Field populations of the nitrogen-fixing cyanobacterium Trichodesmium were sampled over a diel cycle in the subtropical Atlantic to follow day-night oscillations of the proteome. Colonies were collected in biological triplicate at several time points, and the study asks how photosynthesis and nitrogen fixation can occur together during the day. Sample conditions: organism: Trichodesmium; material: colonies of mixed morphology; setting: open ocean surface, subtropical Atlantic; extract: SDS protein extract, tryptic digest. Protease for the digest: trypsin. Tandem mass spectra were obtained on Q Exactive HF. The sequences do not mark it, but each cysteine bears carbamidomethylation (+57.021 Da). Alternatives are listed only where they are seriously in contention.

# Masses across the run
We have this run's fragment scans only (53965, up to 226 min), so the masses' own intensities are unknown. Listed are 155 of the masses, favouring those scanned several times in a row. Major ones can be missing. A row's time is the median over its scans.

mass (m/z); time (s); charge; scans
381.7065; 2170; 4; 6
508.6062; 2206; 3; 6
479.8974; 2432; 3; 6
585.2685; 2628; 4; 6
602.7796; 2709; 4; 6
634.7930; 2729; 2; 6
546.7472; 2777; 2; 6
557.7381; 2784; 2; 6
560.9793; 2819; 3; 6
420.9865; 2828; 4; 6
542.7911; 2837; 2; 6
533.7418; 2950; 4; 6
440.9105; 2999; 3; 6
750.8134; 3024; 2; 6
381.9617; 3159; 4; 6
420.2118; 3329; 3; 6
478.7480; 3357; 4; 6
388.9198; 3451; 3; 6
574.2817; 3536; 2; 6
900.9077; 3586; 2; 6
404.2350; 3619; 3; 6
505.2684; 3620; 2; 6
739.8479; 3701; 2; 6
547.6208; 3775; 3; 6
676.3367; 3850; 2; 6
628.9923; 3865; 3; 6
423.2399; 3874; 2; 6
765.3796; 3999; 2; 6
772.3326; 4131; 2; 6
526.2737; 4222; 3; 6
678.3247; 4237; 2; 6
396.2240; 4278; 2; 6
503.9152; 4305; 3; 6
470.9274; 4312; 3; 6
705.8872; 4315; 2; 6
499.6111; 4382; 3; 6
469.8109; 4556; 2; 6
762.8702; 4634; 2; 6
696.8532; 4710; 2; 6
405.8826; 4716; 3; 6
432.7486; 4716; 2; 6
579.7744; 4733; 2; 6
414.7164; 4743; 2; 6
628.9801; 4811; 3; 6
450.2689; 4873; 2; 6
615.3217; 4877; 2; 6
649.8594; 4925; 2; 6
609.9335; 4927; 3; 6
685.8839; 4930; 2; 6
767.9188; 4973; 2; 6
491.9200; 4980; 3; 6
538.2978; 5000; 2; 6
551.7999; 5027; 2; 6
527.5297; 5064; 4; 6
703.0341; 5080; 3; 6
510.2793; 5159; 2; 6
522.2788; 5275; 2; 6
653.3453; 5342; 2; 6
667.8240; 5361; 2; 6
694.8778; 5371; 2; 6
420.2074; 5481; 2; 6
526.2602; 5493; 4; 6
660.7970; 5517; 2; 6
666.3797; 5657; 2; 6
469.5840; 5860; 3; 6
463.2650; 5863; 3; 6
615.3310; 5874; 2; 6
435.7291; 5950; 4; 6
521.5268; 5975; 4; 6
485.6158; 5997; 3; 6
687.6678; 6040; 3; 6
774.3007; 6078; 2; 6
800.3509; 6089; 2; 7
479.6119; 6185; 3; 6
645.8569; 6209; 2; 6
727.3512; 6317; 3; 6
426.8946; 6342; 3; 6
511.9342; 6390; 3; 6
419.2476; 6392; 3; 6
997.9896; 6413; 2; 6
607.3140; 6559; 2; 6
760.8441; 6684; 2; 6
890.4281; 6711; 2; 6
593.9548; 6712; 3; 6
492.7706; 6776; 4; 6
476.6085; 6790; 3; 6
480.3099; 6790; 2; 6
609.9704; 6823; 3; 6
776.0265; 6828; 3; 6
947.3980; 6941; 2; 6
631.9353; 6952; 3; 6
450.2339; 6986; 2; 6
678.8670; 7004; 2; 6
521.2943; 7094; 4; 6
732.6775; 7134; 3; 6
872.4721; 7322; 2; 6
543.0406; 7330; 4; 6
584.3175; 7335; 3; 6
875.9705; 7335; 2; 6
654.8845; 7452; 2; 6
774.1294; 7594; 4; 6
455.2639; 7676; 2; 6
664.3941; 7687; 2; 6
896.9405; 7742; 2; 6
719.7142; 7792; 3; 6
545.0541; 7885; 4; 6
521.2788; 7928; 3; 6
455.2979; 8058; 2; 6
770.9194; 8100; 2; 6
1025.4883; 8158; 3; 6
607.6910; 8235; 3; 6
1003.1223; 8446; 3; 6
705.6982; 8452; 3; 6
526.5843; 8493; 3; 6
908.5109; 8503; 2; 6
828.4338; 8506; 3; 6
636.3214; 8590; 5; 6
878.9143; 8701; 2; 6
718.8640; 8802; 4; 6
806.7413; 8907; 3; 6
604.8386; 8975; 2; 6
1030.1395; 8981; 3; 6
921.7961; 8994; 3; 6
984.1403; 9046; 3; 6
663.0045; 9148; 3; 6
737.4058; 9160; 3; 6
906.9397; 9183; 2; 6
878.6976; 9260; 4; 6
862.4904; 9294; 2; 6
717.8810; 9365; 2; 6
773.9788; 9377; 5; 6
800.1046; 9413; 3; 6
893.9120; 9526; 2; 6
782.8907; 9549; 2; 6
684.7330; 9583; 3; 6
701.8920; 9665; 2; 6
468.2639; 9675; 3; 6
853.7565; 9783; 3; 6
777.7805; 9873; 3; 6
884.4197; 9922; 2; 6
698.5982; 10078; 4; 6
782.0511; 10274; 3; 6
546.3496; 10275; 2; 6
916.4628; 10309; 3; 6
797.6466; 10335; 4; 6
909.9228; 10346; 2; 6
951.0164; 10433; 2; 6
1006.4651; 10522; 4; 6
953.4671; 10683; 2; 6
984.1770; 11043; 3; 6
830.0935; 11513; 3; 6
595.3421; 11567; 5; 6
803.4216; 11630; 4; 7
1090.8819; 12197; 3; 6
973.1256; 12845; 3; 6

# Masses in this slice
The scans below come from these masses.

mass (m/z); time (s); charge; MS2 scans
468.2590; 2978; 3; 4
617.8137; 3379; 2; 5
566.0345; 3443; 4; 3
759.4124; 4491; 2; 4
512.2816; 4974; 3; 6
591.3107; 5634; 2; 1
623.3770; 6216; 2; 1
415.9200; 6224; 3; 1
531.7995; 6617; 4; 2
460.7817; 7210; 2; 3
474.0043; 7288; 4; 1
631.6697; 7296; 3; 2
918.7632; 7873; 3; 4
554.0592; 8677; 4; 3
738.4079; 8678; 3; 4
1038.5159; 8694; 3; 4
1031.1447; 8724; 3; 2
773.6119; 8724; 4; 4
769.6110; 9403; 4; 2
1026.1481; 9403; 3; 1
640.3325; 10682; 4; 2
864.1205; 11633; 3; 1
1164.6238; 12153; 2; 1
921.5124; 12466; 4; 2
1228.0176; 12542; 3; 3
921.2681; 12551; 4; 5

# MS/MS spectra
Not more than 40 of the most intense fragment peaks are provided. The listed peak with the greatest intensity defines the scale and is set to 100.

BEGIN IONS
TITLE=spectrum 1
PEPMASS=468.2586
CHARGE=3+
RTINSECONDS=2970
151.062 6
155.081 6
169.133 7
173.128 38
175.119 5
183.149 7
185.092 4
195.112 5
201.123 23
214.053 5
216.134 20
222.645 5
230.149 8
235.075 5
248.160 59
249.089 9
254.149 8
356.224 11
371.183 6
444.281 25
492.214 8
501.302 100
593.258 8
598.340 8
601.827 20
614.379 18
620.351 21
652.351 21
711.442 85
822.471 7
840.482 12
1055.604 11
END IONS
Proposed peptides:
1. VTM[+15.9949]SKEPLGPVTK: 0.99
Ion assignments: 155.08 int. GP, 173.13 a(2), 201.12 b(2), 216.13 int. SK, 222.65 y(4)++, 230.15 y(2)-H2O, 235.08 int. M[+15.9949]S, 248.16 y(2), 249.09 int. TM[+15.9949], 254.15 int. GPV, 356.22 y(7)++, 444.28 y(4), 492.21 int. M[+15.9949]SKE, 501.30 y(5), 601.83 y(11)++, 614.38 y(6), 620.35 y(12)-CH4SO++, 652.35 y(12)++, 711.44 y(7), 822.47 y(8)-H2O, 840.48 y(8), 1055.60 y(10)

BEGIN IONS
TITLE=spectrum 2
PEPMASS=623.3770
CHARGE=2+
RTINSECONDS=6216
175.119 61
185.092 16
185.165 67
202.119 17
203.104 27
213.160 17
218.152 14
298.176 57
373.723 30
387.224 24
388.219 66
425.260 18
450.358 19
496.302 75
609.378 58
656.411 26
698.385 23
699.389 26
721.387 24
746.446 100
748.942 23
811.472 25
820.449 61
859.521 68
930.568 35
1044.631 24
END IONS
Proposed peptides:
1. TTLALHLAHLR: 0.99
Ion assignments: 175.12 y(1), 185.09 b(2)-H2O, 203.10 b(2), 298.18 b(3)-H2O, 373.72 y(6)++, 387.22 b(4), 425.26 y(3), 496.30 y(4), 609.38 y(5), 746.45 y(6), 859.52 y(7), 930.57 y(8)

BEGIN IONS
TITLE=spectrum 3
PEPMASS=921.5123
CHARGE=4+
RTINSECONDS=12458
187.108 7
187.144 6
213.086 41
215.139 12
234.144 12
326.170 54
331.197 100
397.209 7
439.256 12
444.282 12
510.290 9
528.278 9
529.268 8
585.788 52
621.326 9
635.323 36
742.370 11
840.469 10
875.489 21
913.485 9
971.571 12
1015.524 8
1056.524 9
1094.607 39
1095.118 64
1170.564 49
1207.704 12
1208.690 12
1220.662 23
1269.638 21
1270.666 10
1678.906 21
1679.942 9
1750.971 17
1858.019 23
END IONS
Proposed peptides:
1. VSNAGVKVDDANVIIPDILASN[+0.9840]GVIHVIDSVIIPSK: 0.80
Ion assignments: 187.11 b(2), 213.09 int. PD, 234.14 y(2), 326.17 int. IPD, 331.20 y(3), 439.26 int. IIPD, 444.28 y(4), 510.29 int. PDILA, 528.28 b(6), 585.79 b(12)++, 635.32 b(13)++, 840.47 y(8)-H2O, 875.49 y(17)++, 971.57 y(9), 1056.52 b(11), 1094.61 y(21)++, 1095.12 y(21)++ isotope, 1170.56 b(12), 1207.70 y(11), 1269.64 b(13), 1678.91 y(16)

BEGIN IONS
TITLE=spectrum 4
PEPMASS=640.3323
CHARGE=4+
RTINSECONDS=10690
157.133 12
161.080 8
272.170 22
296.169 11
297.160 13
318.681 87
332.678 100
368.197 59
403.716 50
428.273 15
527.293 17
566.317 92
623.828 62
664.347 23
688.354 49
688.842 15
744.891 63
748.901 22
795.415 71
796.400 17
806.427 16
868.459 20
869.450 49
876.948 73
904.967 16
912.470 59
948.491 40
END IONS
Proposed peptides:
1. QGKNVHAAYTLEDFVQSLERPR: 0.99
Ion assignments: 272.17 y(2), 296.17 b(3)-H2O, 297.16 b(3)-NH3, 332.68 b(6)++, 368.20 b(7)++, 403.72 b(8)++, 428.27 y(3), 527.29 b(5), 566.32 y(9)++, 623.83 y(10)++, 664.35 b(6), 688.35 y(11)++, 744.89 y(12)++, 795.42 y(13)++, 806.43 b(8), 868.46 y(7)-NH3, 876.95 y(14)++, 912.47 y(15)++

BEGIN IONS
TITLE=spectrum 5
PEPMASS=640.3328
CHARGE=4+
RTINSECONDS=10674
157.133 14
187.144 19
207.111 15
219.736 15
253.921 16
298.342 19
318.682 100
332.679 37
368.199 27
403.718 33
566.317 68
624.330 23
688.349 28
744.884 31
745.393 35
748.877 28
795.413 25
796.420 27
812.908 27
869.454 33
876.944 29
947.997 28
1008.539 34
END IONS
The same precursor as scan 4 and at about the same time. Shared peaks include scan 4's b(6)++, b(7)++, b(8)++, y(9)++, y(11)++, y(12)++, y(13)++ and y(14)++.
Proposed peptides:
1. QGKNVHAAYTLEDFVQSLERPR: 0.90
Ion assignments: 332.68 b(6)++, 368.20 b(7)++, 403.72 b(8)++, 566.32 y(9)++, 688.35 y(11)++, 744.88 y(12)++, 795.41 y(13)++, 876.94 y(14)++, 948.00 y(16)++

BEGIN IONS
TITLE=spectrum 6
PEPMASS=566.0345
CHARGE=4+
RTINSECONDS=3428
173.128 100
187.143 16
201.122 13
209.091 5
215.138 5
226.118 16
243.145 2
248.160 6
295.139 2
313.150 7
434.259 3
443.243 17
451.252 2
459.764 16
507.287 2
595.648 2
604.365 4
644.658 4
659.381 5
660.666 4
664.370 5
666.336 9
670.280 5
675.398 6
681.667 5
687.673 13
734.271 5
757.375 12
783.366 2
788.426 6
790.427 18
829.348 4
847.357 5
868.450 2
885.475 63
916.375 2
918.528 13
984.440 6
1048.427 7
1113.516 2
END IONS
Proposed peptides:
1. SIEM[+15.9949]GREDLSNKPENIREK: 0.90
Ion assignments: 173.13 a(2), 201.12 b(2), 243.15 int. NK, 443.24 y(7)++, 507.29 y(8)++, 595.65 y(15)+++, 644.66 y(16)+++, 659.38 y(5), 664.37 y(11)++, 687.67 y(17)+++, 788.43 y(6), 868.45 y(7)-NH3, 885.48 y(7), 916.38 b(8)-H2O

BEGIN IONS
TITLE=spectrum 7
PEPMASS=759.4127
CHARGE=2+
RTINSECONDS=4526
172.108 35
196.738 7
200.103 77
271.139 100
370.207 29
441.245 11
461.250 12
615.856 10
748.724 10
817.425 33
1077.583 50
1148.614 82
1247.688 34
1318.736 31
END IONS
Proposed peptides:
1. AQAVASDVRSTTRR: 0.90
Ion assignments: 172.11 a(2), 200.10 b(2), 271.14 b(3), 370.21 b(4), 441.25 b(5), 1077.58 y(9), 1148.61 y(10), 1247.69 y(11), 1318.74 y(12)

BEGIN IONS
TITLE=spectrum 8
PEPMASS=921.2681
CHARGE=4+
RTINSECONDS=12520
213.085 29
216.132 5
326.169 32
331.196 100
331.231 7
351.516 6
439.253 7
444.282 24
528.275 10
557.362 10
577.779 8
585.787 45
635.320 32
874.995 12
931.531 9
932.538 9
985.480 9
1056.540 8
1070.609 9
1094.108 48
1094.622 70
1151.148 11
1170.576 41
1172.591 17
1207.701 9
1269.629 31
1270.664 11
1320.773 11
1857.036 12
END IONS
Proposed peptides:
1. VSNAGVKVDDANVIIPDILASNGVIHVIDSVIIPSK: 0.90
Ion assignments: 213.09 int. PD, 216.13 y(2)-H2O, 326.17 int. IPD, 331.20 y(3), 439.25 int. IIPD, 444.28 y(4), 528.28 b(6), 557.36 y(5), 585.79 b(12)++, 635.32 b(13)++, 875.00 y(17)++, 931.53 y(18)++, 985.48 b(10), 1056.54 b(11), 1094.11 y(21)++, 1170.58 b(12), 1207.70 y(11), 1269.63 b(13), 1320.77 y(12)

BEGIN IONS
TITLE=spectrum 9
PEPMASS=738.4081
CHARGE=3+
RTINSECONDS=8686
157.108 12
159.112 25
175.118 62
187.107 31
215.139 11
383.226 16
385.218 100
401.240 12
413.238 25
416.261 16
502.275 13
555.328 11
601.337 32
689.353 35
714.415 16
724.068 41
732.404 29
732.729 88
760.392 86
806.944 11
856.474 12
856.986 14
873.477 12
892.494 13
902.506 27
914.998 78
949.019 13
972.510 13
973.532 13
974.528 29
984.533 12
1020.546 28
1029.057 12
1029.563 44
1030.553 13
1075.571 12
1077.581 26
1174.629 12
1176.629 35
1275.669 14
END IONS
Proposed peptides:
1. RLDAVNRITSNASTIVANAAR: 0.99
Ion assignments: 157.11 y(1)-H2O, 175.12 y(1), 215.14 int. IT, 385.22 b(3), 401.24 int. STIV, 413.24 b(7)++, 502.28 y(5), 555.33 b(5), 601.34 y(6), 714.42 y(7), 732.40 precursor-H2O+++, 732.73 precursor-NH3+++, 806.94 b(15)++, 856.47 b(16)++, 902.51 y(9), 915.00 y(18)++, 949.02 b(18)++, 972.51 y(19)++, 973.53 y(10), 984.53 b(19)++, 1020.55 y(20)-NH3++, 1029.06 y(20)++, 1174.63 y(12), 1275.67 y(13)

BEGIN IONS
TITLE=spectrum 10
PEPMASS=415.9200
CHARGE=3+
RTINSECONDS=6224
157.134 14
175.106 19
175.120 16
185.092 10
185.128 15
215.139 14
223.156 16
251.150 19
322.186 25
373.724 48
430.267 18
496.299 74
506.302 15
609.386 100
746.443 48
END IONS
The same neutral mass as scan 2, in a different charge state and at about the same time. Shared peaks include that scan's y(1), y(4), y(5), y(6) and y(6)++.
Proposed peptides:
1. TTLALHLAHLR: 0.99
Ion assignments: 157.13 int. LA-CO, 175.11 a(2), 175.12 y(1), 185.09 b(2)-H2O, 185.13 int. LA, 215.14 int. TL, 223.16 int. LH-CO, 251.15 int. LH, 322.19 int. ALH, 373.72 y(6)++, 430.27 y(7)++, 496.30 y(4), 609.39 y(5), 746.44 y(6)

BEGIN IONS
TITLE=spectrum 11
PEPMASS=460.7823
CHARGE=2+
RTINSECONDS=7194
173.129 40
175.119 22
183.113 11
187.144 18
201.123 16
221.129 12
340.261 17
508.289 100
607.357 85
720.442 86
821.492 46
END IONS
Proposed peptides:
1. VTLVGYIR: 0.99
Ion assignments: 173.13 a(2), 175.12 y(1), 183.11 b(2)-H2O, 201.12 b(2), 508.29 y(4), 607.36 y(5), 720.44 y(6), 821.49 y(7)

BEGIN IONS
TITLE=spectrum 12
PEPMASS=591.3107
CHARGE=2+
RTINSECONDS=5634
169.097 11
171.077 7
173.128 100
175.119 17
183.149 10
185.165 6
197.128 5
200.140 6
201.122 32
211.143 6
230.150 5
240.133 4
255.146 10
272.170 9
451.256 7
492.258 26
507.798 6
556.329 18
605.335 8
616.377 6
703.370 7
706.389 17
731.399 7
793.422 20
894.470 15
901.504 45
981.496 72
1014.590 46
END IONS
Proposed peptides:
1. SISTSTLGYPR: 0.99
Ion assignments: 173.13 a(2), 175.12 y(1), 201.12 b(2), 255.15 y(2)-NH3, 272.17 y(2), 492.26 y(4), 605.34 y(5), 706.39 y(6), 793.42 y(7), 894.47 y(8), 981.50 y(9)

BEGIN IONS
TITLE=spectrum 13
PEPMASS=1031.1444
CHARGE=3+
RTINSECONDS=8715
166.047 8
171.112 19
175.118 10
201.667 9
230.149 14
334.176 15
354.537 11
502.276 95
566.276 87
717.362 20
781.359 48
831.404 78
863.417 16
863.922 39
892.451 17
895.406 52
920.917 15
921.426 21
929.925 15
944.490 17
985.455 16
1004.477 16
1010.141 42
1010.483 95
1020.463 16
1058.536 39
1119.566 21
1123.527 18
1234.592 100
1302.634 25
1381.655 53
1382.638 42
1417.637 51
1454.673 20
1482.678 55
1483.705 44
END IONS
Proposed peptides:
1. AVYECLRGGLDFTKDDENINSQPFM[+15.9949]R: 0.99
Ion assignments: 171.11 b(2), 175.12 y(1), 230.15 int. TK, 334.18 b(3), 502.28 y(4)-CH4SO, 566.28 y(4), 717.36 y(6)-CH4SO, 781.36 y(6), 831.40 y(7)-CH4SO, 863.42 b(15)++, 892.45 b(7), 895.41 y(7), 920.92 b(16)++, 921.43 b(16)++ isotope, 944.49 y(8)-CH4SO, 985.46 b(17)++, 1058.54 y(9)-CH4SO, 1119.57 b(10), 1234.59 b(11), 1381.66 b(12), 1417.64 y(12)-CH4SO, 1482.68 b(13)

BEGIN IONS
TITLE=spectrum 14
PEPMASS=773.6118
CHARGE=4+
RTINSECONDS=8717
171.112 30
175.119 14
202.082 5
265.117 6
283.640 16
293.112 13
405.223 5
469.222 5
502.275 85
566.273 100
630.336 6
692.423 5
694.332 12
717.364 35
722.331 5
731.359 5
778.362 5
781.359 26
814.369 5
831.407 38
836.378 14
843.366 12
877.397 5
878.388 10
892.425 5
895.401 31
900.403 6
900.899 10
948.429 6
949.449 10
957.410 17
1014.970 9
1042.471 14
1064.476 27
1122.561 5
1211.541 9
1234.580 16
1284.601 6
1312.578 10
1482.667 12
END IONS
The same neutral mass as scan 13, at another charge and at about the same time. Shared peaks include scan 13's b(2), b(11), y(1), y(4), y(6) and y(7).
Proposed peptides:
1. AVYECLRGGLDFTKDDENINSQPFM[+15.9949]R: 0.90
Ion assignments: 171.11 b(2), 175.12 y(1), 202.08 int. NS, 265.12 int. YE-CO, 283.64 y(4)++, 293.11 int. YE, 405.22 y(3)-CH4SO, 469.22 y(3), 502.28 y(4)-CH4SO, 566.27 y(4), 630.34 y(5)-CH4SO, 694.33 y(5), 717.36 y(6)-CH4SO, 781.36 y(6), 831.41 y(7)-CH4SO, 877.40 y(7)-H2O, 878.39 y(7)-NH3, 892.43 b(7), 895.40 y(7), 949.45 b(8), 1042.47 b(18)++, 1234.58 b(11)

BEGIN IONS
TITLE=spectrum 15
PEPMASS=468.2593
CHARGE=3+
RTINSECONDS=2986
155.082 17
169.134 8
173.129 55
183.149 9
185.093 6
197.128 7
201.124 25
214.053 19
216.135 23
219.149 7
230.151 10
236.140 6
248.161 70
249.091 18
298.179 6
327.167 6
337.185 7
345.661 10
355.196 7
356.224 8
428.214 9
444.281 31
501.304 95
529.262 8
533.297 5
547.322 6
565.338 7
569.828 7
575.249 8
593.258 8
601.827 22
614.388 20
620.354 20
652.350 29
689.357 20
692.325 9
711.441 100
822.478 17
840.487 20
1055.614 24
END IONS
Same precursor as scan 1 and at about the same time. Shared peaks include scan 1's y(5), y(6), y(7), y(7)++, y(8), y(10), y(11)++ and y(12)++.
Proposed peptides:
1. VTM[+15.9949]SKEPLGPVTK: 0.99
Ion assignments: 155.08 int. GP, 169.13 int. PV-CO, 173.13 a(2), 197.13 int. PV, 201.12 b(2), 216.14 int. SK, 230.15 y(2)-H2O, 248.16 y(2), 249.09 int. TM[+15.9949], 298.18 int. PVT, 337.19 int. KEP-H2O, 355.20 int. KEP, 356.22 y(7)++, 444.28 y(4), 501.30 y(5), 565.34 int. PLGPVT, 569.83 y(11)-CH4SO++, 601.83 y(11)++, 614.39 y(6), 620.35 y(12)-CH4SO++, 652.35 y(12)++, 692.33 b(6), 711.44 y(7), 822.48 y(8)-H2O, 840.49 y(8), 1055.61 y(10)

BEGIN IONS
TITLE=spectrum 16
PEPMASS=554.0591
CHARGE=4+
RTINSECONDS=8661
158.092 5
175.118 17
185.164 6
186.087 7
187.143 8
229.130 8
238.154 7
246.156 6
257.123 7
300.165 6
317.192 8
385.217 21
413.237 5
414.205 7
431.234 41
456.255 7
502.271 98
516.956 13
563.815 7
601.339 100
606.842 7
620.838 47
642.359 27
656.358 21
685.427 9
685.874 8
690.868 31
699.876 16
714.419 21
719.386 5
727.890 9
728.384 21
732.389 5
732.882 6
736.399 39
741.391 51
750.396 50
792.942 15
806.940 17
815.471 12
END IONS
The same neutral mass as scan 9, at another charge and at about the same time. Shared peaks include scan 9's b(3), b(7)++, b(15)++, y(1), y(5), y(6) and y(7).
Proposed peptides:
1. RLDAVNRITSNASTIVANAAR: 0.99
Ion assignments: 158.09 y(1)-NH3, 175.12 y(1), 186.09 int. NA, 229.13 y(2)-NH3, 246.16 y(2), 257.12 int. ANA, 300.17 y(3)-NH3, 317.19 y(3), 385.22 b(3), 413.24 b(7)++, 414.21 y(4)-NH3, 431.23 y(4), 456.26 b(4), 502.27 y(5), 563.82 b(10)++, 601.34 y(6), 620.84 b(11)++, 656.36 b(12)++, 685.87 y(14)-H2O++, 690.87 b(13)-H2O++, 699.88 b(13)++, 714.42 y(7), 741.39 b(14)-H2O++, 750.40 b(14)++, 806.94 b(15)++, 815.47 y(8)

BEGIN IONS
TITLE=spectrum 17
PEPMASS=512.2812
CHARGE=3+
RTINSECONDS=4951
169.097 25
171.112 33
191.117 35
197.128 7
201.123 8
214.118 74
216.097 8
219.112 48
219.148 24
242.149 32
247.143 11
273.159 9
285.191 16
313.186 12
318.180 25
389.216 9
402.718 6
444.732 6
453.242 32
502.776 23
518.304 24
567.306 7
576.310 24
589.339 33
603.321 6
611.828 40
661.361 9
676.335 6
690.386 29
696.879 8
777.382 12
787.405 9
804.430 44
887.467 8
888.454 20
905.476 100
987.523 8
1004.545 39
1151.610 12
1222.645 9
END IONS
Proposed peptides:
1. AAAVAFVTNTASQRK: 0.99
Ion assignments: 171.11 int. AV, 191.12 int. AF-CO, 201.12 int. VT, 214.12 b(3), 216.10 int. TN, 219.11 int. AF, 219.15 int. FV-CO, 242.15 int. AAV, 247.14 int. FV, 285.19 a(4), 313.19 b(4), 318.18 int. VAF, 389.22 int. AVAF, 402.72 y(7)++, 444.73 y(8)-NH3++, 453.24 y(8)++, 502.78 y(9)++, 518.30 y(4), 567.31 y(10)-H2O++, 576.31 y(10)++, 589.34 y(5), 603.32 y(11)-NH3++, 611.83 y(11)++, 661.36 y(12)++, 690.39 y(6), 696.88 y(13)++, 787.41 y(7)-NH3, 804.43 y(7), 887.47 y(8)-H2O, 888.45 y(8)-NH3, 905.48 y(8), 987.52 y(9)-NH3, 1004.55 y(9), 1151.61 y(10), 1222.65 y(11)

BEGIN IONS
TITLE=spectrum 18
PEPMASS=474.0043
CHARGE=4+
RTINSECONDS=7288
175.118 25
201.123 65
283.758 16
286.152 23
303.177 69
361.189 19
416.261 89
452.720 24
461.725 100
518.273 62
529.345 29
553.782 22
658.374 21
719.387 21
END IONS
Proposed peptides:
1. GREIQHSNLAEELLQR: 0.99
Ion assignments: 175.12 y(1), 286.15 y(2)-NH3, 303.18 y(2), 361.19 b(6)++, 416.26 y(3), 452.72 b(8)-H2O++, 461.73 b(8)++, 518.27 b(9)++, 529.35 y(4), 553.78 b(10)++, 719.39 y(12)++

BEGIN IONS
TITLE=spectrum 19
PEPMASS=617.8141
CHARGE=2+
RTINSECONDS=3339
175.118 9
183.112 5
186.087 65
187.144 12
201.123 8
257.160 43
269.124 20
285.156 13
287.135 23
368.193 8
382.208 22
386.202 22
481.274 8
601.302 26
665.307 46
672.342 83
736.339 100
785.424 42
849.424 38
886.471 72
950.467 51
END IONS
Proposed peptides:
1. GGAVTIATNM[+15.9949]AGR: 0.99
Ion assignments: 175.12 y(1), 183.11 int. VT-H2O, 186.09 b(3), 201.12 int. VT, 257.16 a(4), 269.12 int. ATN-H2O, 285.16 b(4), 287.14 int. ATN, 368.19 b(5)-H2O, 386.20 b(5), 481.27 b(6)-H2O, 601.30 y(6)-CH4SO, 665.31 y(6), 672.34 y(7)-CH4SO, 736.34 y(7), 785.42 b(9), 849.42 y(8), 886.47 y(9)-CH4SO, 950.47 y(9)

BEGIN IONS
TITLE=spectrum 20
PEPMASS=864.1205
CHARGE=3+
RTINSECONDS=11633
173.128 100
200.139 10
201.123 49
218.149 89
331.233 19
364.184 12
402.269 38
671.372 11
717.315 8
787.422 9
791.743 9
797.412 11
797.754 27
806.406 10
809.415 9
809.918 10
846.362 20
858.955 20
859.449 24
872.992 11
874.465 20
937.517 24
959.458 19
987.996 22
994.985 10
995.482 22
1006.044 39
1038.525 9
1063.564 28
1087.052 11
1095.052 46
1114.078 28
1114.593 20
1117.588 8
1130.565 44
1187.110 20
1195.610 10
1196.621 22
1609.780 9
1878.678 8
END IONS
Proposed peptides:
1. SLYTDHEIFLRELVSNGVDAIAK: 0.99
Ion assignments: 173.13 a(2), 200.14 y(2)-H2O, 201.12 b(2), 218.15 y(2), 331.23 y(3), 364.18 b(3), 402.27 y(4), 717.32 b(6), 787.42 y(8), 797.41 y(21)+++, 809.42 b(13)++, 809.92 b(13)++ isotope, 846.36 b(7), 858.96 b(14)++, 859.45 b(14)++ isotope, 872.99 y(16)++, 874.47 y(9), 937.52 y(17)++, 959.46 b(8), 988.00 b(17)++, 1006.04 y(18)++, 1063.56 y(19)++, 1095.05 b(19)++, 1114.08 y(20)++, 1130.57 b(20)++, 1187.11 b(21)++, 1195.61 y(21)++

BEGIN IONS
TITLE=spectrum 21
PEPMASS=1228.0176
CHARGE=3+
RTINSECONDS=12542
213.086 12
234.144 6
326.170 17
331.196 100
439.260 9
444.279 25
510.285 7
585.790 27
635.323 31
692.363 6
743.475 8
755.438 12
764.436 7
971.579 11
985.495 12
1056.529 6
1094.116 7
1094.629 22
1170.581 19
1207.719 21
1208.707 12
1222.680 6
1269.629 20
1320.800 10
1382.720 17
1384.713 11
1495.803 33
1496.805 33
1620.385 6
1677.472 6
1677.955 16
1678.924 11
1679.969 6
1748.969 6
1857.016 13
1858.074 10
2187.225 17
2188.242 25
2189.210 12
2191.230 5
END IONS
Same neutral mass as scan 8, at another charge and at about the same time. Shared peaks include that scan's b(12)++, b(13), b(13)++, y(3), y(4), y(11), y(12) and y(21)++.
Proposed peptides:
1. VSNAGVKVDDANVIIPDILASNGVIHVIDSVIIPSK: 0.90
Ion assignments: 213.09 int. PD, 234.14 y(2), 326.17 int. IPD, 331.20 y(3), 444.28 y(4), 585.79 b(12)++, 635.32 b(13)++, 743.48 y(7), 755.44 b(8), 971.58 y(9), 985.50 b(10), 1056.53 b(11), 1094.12 y(21)++, 1170.58 b(12), 1207.72 y(11), 1269.63 b(13), 1320.80 y(12), 1382.72 b(14), 1495.80 b(15), 1496.81 b(15) isotope, 1677.96 y(16), 1748.97 y(17), 2187.23 y(21), 2188.24 y(21) isotope

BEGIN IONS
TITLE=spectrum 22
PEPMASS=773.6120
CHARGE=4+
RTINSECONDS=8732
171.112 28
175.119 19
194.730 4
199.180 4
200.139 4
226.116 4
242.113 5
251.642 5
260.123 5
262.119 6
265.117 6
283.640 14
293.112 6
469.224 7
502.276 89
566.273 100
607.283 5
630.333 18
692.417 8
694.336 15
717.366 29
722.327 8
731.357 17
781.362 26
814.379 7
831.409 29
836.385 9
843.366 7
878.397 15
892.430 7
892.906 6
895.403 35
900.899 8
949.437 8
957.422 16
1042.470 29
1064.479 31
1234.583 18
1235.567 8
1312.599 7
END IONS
Same precursor as scan 14 and at about the same time. Recurring here: that scan's b(18)++, y(1), y(3), y(4), y(4)++, y(5), y(6) and y(7).
Proposed peptides:
1. AVYECLRGGLDFTKDDENINSQPFM[+15.9949]R: 0.90
Ion assignments: 171.11 b(2), 175.12 y(1), 226.12 int. QP, 251.64 y(4)-CH4SO++, 265.12 int. YE-CO, 283.64 y(4)++, 293.11 int. YE, 469.22 y(3), 502.28 y(4)-CH4SO, 566.27 y(4), 630.33 y(5)-CH4SO, 694.34 y(5), 717.37 y(6)-CH4SO, 781.36 y(6), 831.41 y(7)-CH4SO, 892.43 b(7), 895.40 y(7), 1042.47 b(18)++, 1234.58 b(11)

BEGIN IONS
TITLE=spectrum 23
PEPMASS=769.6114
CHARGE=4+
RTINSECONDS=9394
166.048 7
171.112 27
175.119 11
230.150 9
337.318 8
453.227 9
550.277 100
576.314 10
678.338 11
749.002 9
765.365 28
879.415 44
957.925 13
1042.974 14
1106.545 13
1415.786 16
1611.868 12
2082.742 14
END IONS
Relative to scan 13, the neutral mass is about 15.99 Da lighter. Recurring here: that scan's b(2) and y(1). Moved by the same mass: that scan's y(4) to 550.28, y(6) to 765.37, y(7) to 879.42.
Proposed peptides:
1. AVYECLRGGLDFTKDDENINSQPFMR: 0.90
Ion assignments: 171.11 b(2), 175.12 y(1), 230.15 int. TK, 453.23 y(3), 550.28 y(4), 678.34 y(5), 765.37 y(6), 879.42 y(7), 1106.55 y(9)

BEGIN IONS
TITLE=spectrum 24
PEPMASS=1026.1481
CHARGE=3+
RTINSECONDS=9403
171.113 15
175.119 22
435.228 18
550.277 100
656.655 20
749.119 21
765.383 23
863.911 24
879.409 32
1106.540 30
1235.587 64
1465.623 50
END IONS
Proposed peptides:
1. AVYECLRGGLDFTKDDENINSQPFMR selected as M+1: 0.90
Ion assignments: 171.11 b(2), 175.12 y(1), 550.28 y(4), 765.38 y(6), 879.41 y(7), 1106.54 y(9), 1235.59 y(10), 1465.62 y(12)

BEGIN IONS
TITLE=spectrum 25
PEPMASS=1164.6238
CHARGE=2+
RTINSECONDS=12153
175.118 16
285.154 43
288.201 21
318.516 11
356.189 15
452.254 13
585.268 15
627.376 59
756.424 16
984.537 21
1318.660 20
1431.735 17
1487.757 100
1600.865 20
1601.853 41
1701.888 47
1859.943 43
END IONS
Proposed peptides:
1. GNLALSATLGLDAFEVEPLELR: 0.90
Ion assignments: 175.12 y(1), 285.15 b(3), 288.20 y(2), 356.19 b(4), 452.25 b(5)-NH3, 627.38 y(5), 756.42 y(6), 984.54 y(8), 1487.76 y(13), 1600.87 y(14), 1701.89 b(17), 1859.94 y(17)

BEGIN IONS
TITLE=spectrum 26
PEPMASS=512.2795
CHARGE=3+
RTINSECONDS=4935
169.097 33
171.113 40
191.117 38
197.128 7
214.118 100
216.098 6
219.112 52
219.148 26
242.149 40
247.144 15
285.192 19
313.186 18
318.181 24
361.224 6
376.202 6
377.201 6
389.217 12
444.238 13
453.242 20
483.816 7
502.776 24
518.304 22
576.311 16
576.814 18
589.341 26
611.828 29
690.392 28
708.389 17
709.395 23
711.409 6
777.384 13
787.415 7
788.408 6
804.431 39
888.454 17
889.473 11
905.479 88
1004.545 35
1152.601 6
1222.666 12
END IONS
The same precursor as scan 17 and at about the same time. Recurring here: that scan's y(6), y(7), y(8), y(8)++, y(9), y(9)++, y(10)++ and y(11)++.
Proposed peptides:
1. AAAVAFVTNTASQRK: 0.90
Ion assignments: 171.11 int. AV, 191.12 int. AF-CO, 214.12 b(3), 216.10 int. TN, 219.11 int. AF, 219.15 int. FV-CO, 242.15 int. AAV, 247.14 int. FV, 285.19 a(4), 313.19 b(4), 318.18 int. VAF, 389.22 int. AVAF, 444.24 y(8)-H2O++, 453.24 y(8)++, 502.78 y(9)++, 518.30 y(4), 576.31 y(10)++, 576.81 y(10)++ isotope, 589.34 y(5), 611.83 y(11)++, 690.39 y(6), 804.43 y(7), 888.45 y(8)-NH3, 905.48 y(8), 1004.55 y(9)

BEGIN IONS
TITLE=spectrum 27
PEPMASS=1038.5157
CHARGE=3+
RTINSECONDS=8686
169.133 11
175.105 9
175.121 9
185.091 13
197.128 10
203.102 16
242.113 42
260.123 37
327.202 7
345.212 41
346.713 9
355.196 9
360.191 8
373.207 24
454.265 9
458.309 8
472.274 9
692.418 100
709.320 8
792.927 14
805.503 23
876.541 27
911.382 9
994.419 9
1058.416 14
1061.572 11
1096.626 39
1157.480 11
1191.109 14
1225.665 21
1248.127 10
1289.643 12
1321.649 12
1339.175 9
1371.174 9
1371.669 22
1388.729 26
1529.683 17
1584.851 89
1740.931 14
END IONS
Proposed peptides: not identified

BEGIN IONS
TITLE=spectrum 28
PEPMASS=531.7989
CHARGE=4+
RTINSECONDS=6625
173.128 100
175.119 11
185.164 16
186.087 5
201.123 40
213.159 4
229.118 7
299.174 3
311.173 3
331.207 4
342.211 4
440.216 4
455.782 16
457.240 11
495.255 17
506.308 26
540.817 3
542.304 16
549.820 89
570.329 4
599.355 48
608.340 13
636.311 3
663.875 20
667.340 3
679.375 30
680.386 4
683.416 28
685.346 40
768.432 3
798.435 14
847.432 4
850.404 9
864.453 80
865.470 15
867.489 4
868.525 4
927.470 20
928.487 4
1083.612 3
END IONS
Proposed peptides: unknown

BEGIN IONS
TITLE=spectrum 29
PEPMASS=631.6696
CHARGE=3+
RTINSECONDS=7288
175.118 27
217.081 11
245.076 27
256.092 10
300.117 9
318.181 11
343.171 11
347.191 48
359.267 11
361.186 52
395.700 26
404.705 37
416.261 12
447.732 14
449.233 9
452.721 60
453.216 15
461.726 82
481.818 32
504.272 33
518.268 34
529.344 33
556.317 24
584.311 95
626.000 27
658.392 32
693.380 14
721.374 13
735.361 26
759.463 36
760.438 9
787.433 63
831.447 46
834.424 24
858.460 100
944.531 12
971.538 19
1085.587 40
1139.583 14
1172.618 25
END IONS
Same neutral mass as scan 18, in a different charge state and at about the same time. Recurring here: scan 18's b(6)++, b(8)++, b(9)++, y(1), y(3) and y(4).
Proposed peptides:
1. GREIQHSNLAEELLQR: 0.99
Ion assignments: 175.12 y(1), 343.17 b(3), 361.19 b(6)++, 395.70 b(7)-H2O++, 404.71 b(7)++, 416.26 y(3), 452.72 b(8)-H2O++, 453.22 b(8)-NH3++, 461.73 b(8)++, 518.27 b(9)++, 529.34 y(4), 556.32 a(5), 584.31 b(5), 626.00 precursor-NH3+++, 658.39 y(5), 693.38 a(6), 721.37 b(6), 787.43 y(6), 858.46 y(7), 971.54 y(8), 1085.59 y(9), 1172.62 y(10)

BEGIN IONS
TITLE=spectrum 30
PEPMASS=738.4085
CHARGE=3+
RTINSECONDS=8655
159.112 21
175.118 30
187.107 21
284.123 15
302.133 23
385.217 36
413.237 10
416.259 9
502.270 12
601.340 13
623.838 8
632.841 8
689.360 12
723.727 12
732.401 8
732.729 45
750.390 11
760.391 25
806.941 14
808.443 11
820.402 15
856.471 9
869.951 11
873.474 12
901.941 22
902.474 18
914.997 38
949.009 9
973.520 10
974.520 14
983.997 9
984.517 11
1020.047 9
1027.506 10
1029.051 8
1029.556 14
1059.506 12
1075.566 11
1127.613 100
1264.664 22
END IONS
Same precursor as scan 9. The peaks in common include that scan's b(16)++, b(18)++, b(19)++, y(1), y(5), y(6), y(18)++ and y(20)++.
Proposed peptides:
1. RLDAVNRITSNASTIVANAAR: 0.90
Ion assignments: 175.12 y(1), 385.22 b(3), 413.24 b(7)++, 502.27 y(5), 601.34 y(6), 732.40 precursor-H2O+++, 732.73 precursor-NH3+++, 750.39 b(14)++, 806.94 b(15)++, 808.44 b(7)-NH3, 856.47 b(16)++, 915.00 y(18)++, 949.01 b(18)++, 984.52 b(19)++, 1020.05 b(20)++, 1029.05 y(20)++, 1029.56 y(20)++ isotope

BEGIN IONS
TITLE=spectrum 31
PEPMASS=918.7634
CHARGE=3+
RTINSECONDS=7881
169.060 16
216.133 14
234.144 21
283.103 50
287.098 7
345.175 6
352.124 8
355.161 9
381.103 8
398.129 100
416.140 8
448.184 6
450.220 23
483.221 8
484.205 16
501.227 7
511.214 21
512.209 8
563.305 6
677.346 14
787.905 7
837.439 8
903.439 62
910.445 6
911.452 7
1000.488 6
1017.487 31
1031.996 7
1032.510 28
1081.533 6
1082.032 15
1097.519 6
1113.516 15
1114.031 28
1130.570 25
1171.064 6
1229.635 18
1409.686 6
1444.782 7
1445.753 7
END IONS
Proposed peptides:
1. EGNDLYN[+0.9840]EMIESKVINPENLSESK selected as M+1: 0.85
Ion assignments: 169.06 b(2)-H2O, 216.13 y(2)-H2O, 234.14 y(2), 283.10 b(3)-H2O, 287.10 int. GND, 345.18 y(3)-H2O, 398.13 b(4)-H2O, 416.14 b(4), 450.22 y(4), 511.21 b(5)-H2O, 563.31 y(5), 677.35 y(6), 903.44 y(8), 1017.49 y(9), 1130.57 y(10), 1229.64 y(11), 1444.78 y(13)

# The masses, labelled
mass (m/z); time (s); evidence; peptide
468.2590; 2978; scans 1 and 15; VTM[+15.9949]SKEPLGPVTK
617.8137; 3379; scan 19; GGAVTIATNM[+15.9949]AGR
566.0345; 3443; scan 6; SIEM[+15.9949]GREDLSNKPENIREK
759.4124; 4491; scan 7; AQAVASDVRSTTRR
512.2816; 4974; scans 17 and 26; AAAVAFVTNTASQRK
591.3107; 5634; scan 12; SISTSTLGYPR
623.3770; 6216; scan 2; TTLALHLAHLR
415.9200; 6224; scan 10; TTLALHLAHLR
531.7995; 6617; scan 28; unassigned
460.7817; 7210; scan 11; VTLVGYIR
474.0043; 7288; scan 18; GREIQHSNLAEELLQR
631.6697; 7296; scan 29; GREIQHSNLAEELLQR
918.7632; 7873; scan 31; EGNDLYN[+0.9840]EMIESKVINPENLSESK selected as M+1
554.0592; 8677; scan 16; RLDAVNRITSNASTIVANAAR
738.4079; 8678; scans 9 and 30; RLDAVNRITSNASTIVANAAR
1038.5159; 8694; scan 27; unassigned
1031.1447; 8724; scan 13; AVYECLRGGLDFTKDDENINSQPFM[+15.9949]R
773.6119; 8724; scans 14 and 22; AVYECLRGGLDFTKDDENINSQPFM[+15.9949]R
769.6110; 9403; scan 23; AVYECLRGGLDFTKDDENINSQPFMR
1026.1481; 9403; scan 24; AVYECLRGGLDFTKDDENINSQPFMR selected as M+1
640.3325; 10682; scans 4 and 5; QGKNVHAAYTLEDFVQSLERPR
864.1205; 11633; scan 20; SLYTDHEIFLRELVSNGVDAIAK
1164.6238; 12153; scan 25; GNLALSATLGLDAFEVEPLELR
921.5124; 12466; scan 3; VSNAGVKVDDANVIIPDILASN[+0.9840]GVIHVIDSVIIPSK (uncertain)
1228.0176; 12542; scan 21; VSNAGVKVDDANVIIPDILASNGVIHVIDSVIIPSK
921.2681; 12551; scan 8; VSNAGVKVDDANVIIPDILASNGVIHVIDSVIIPSK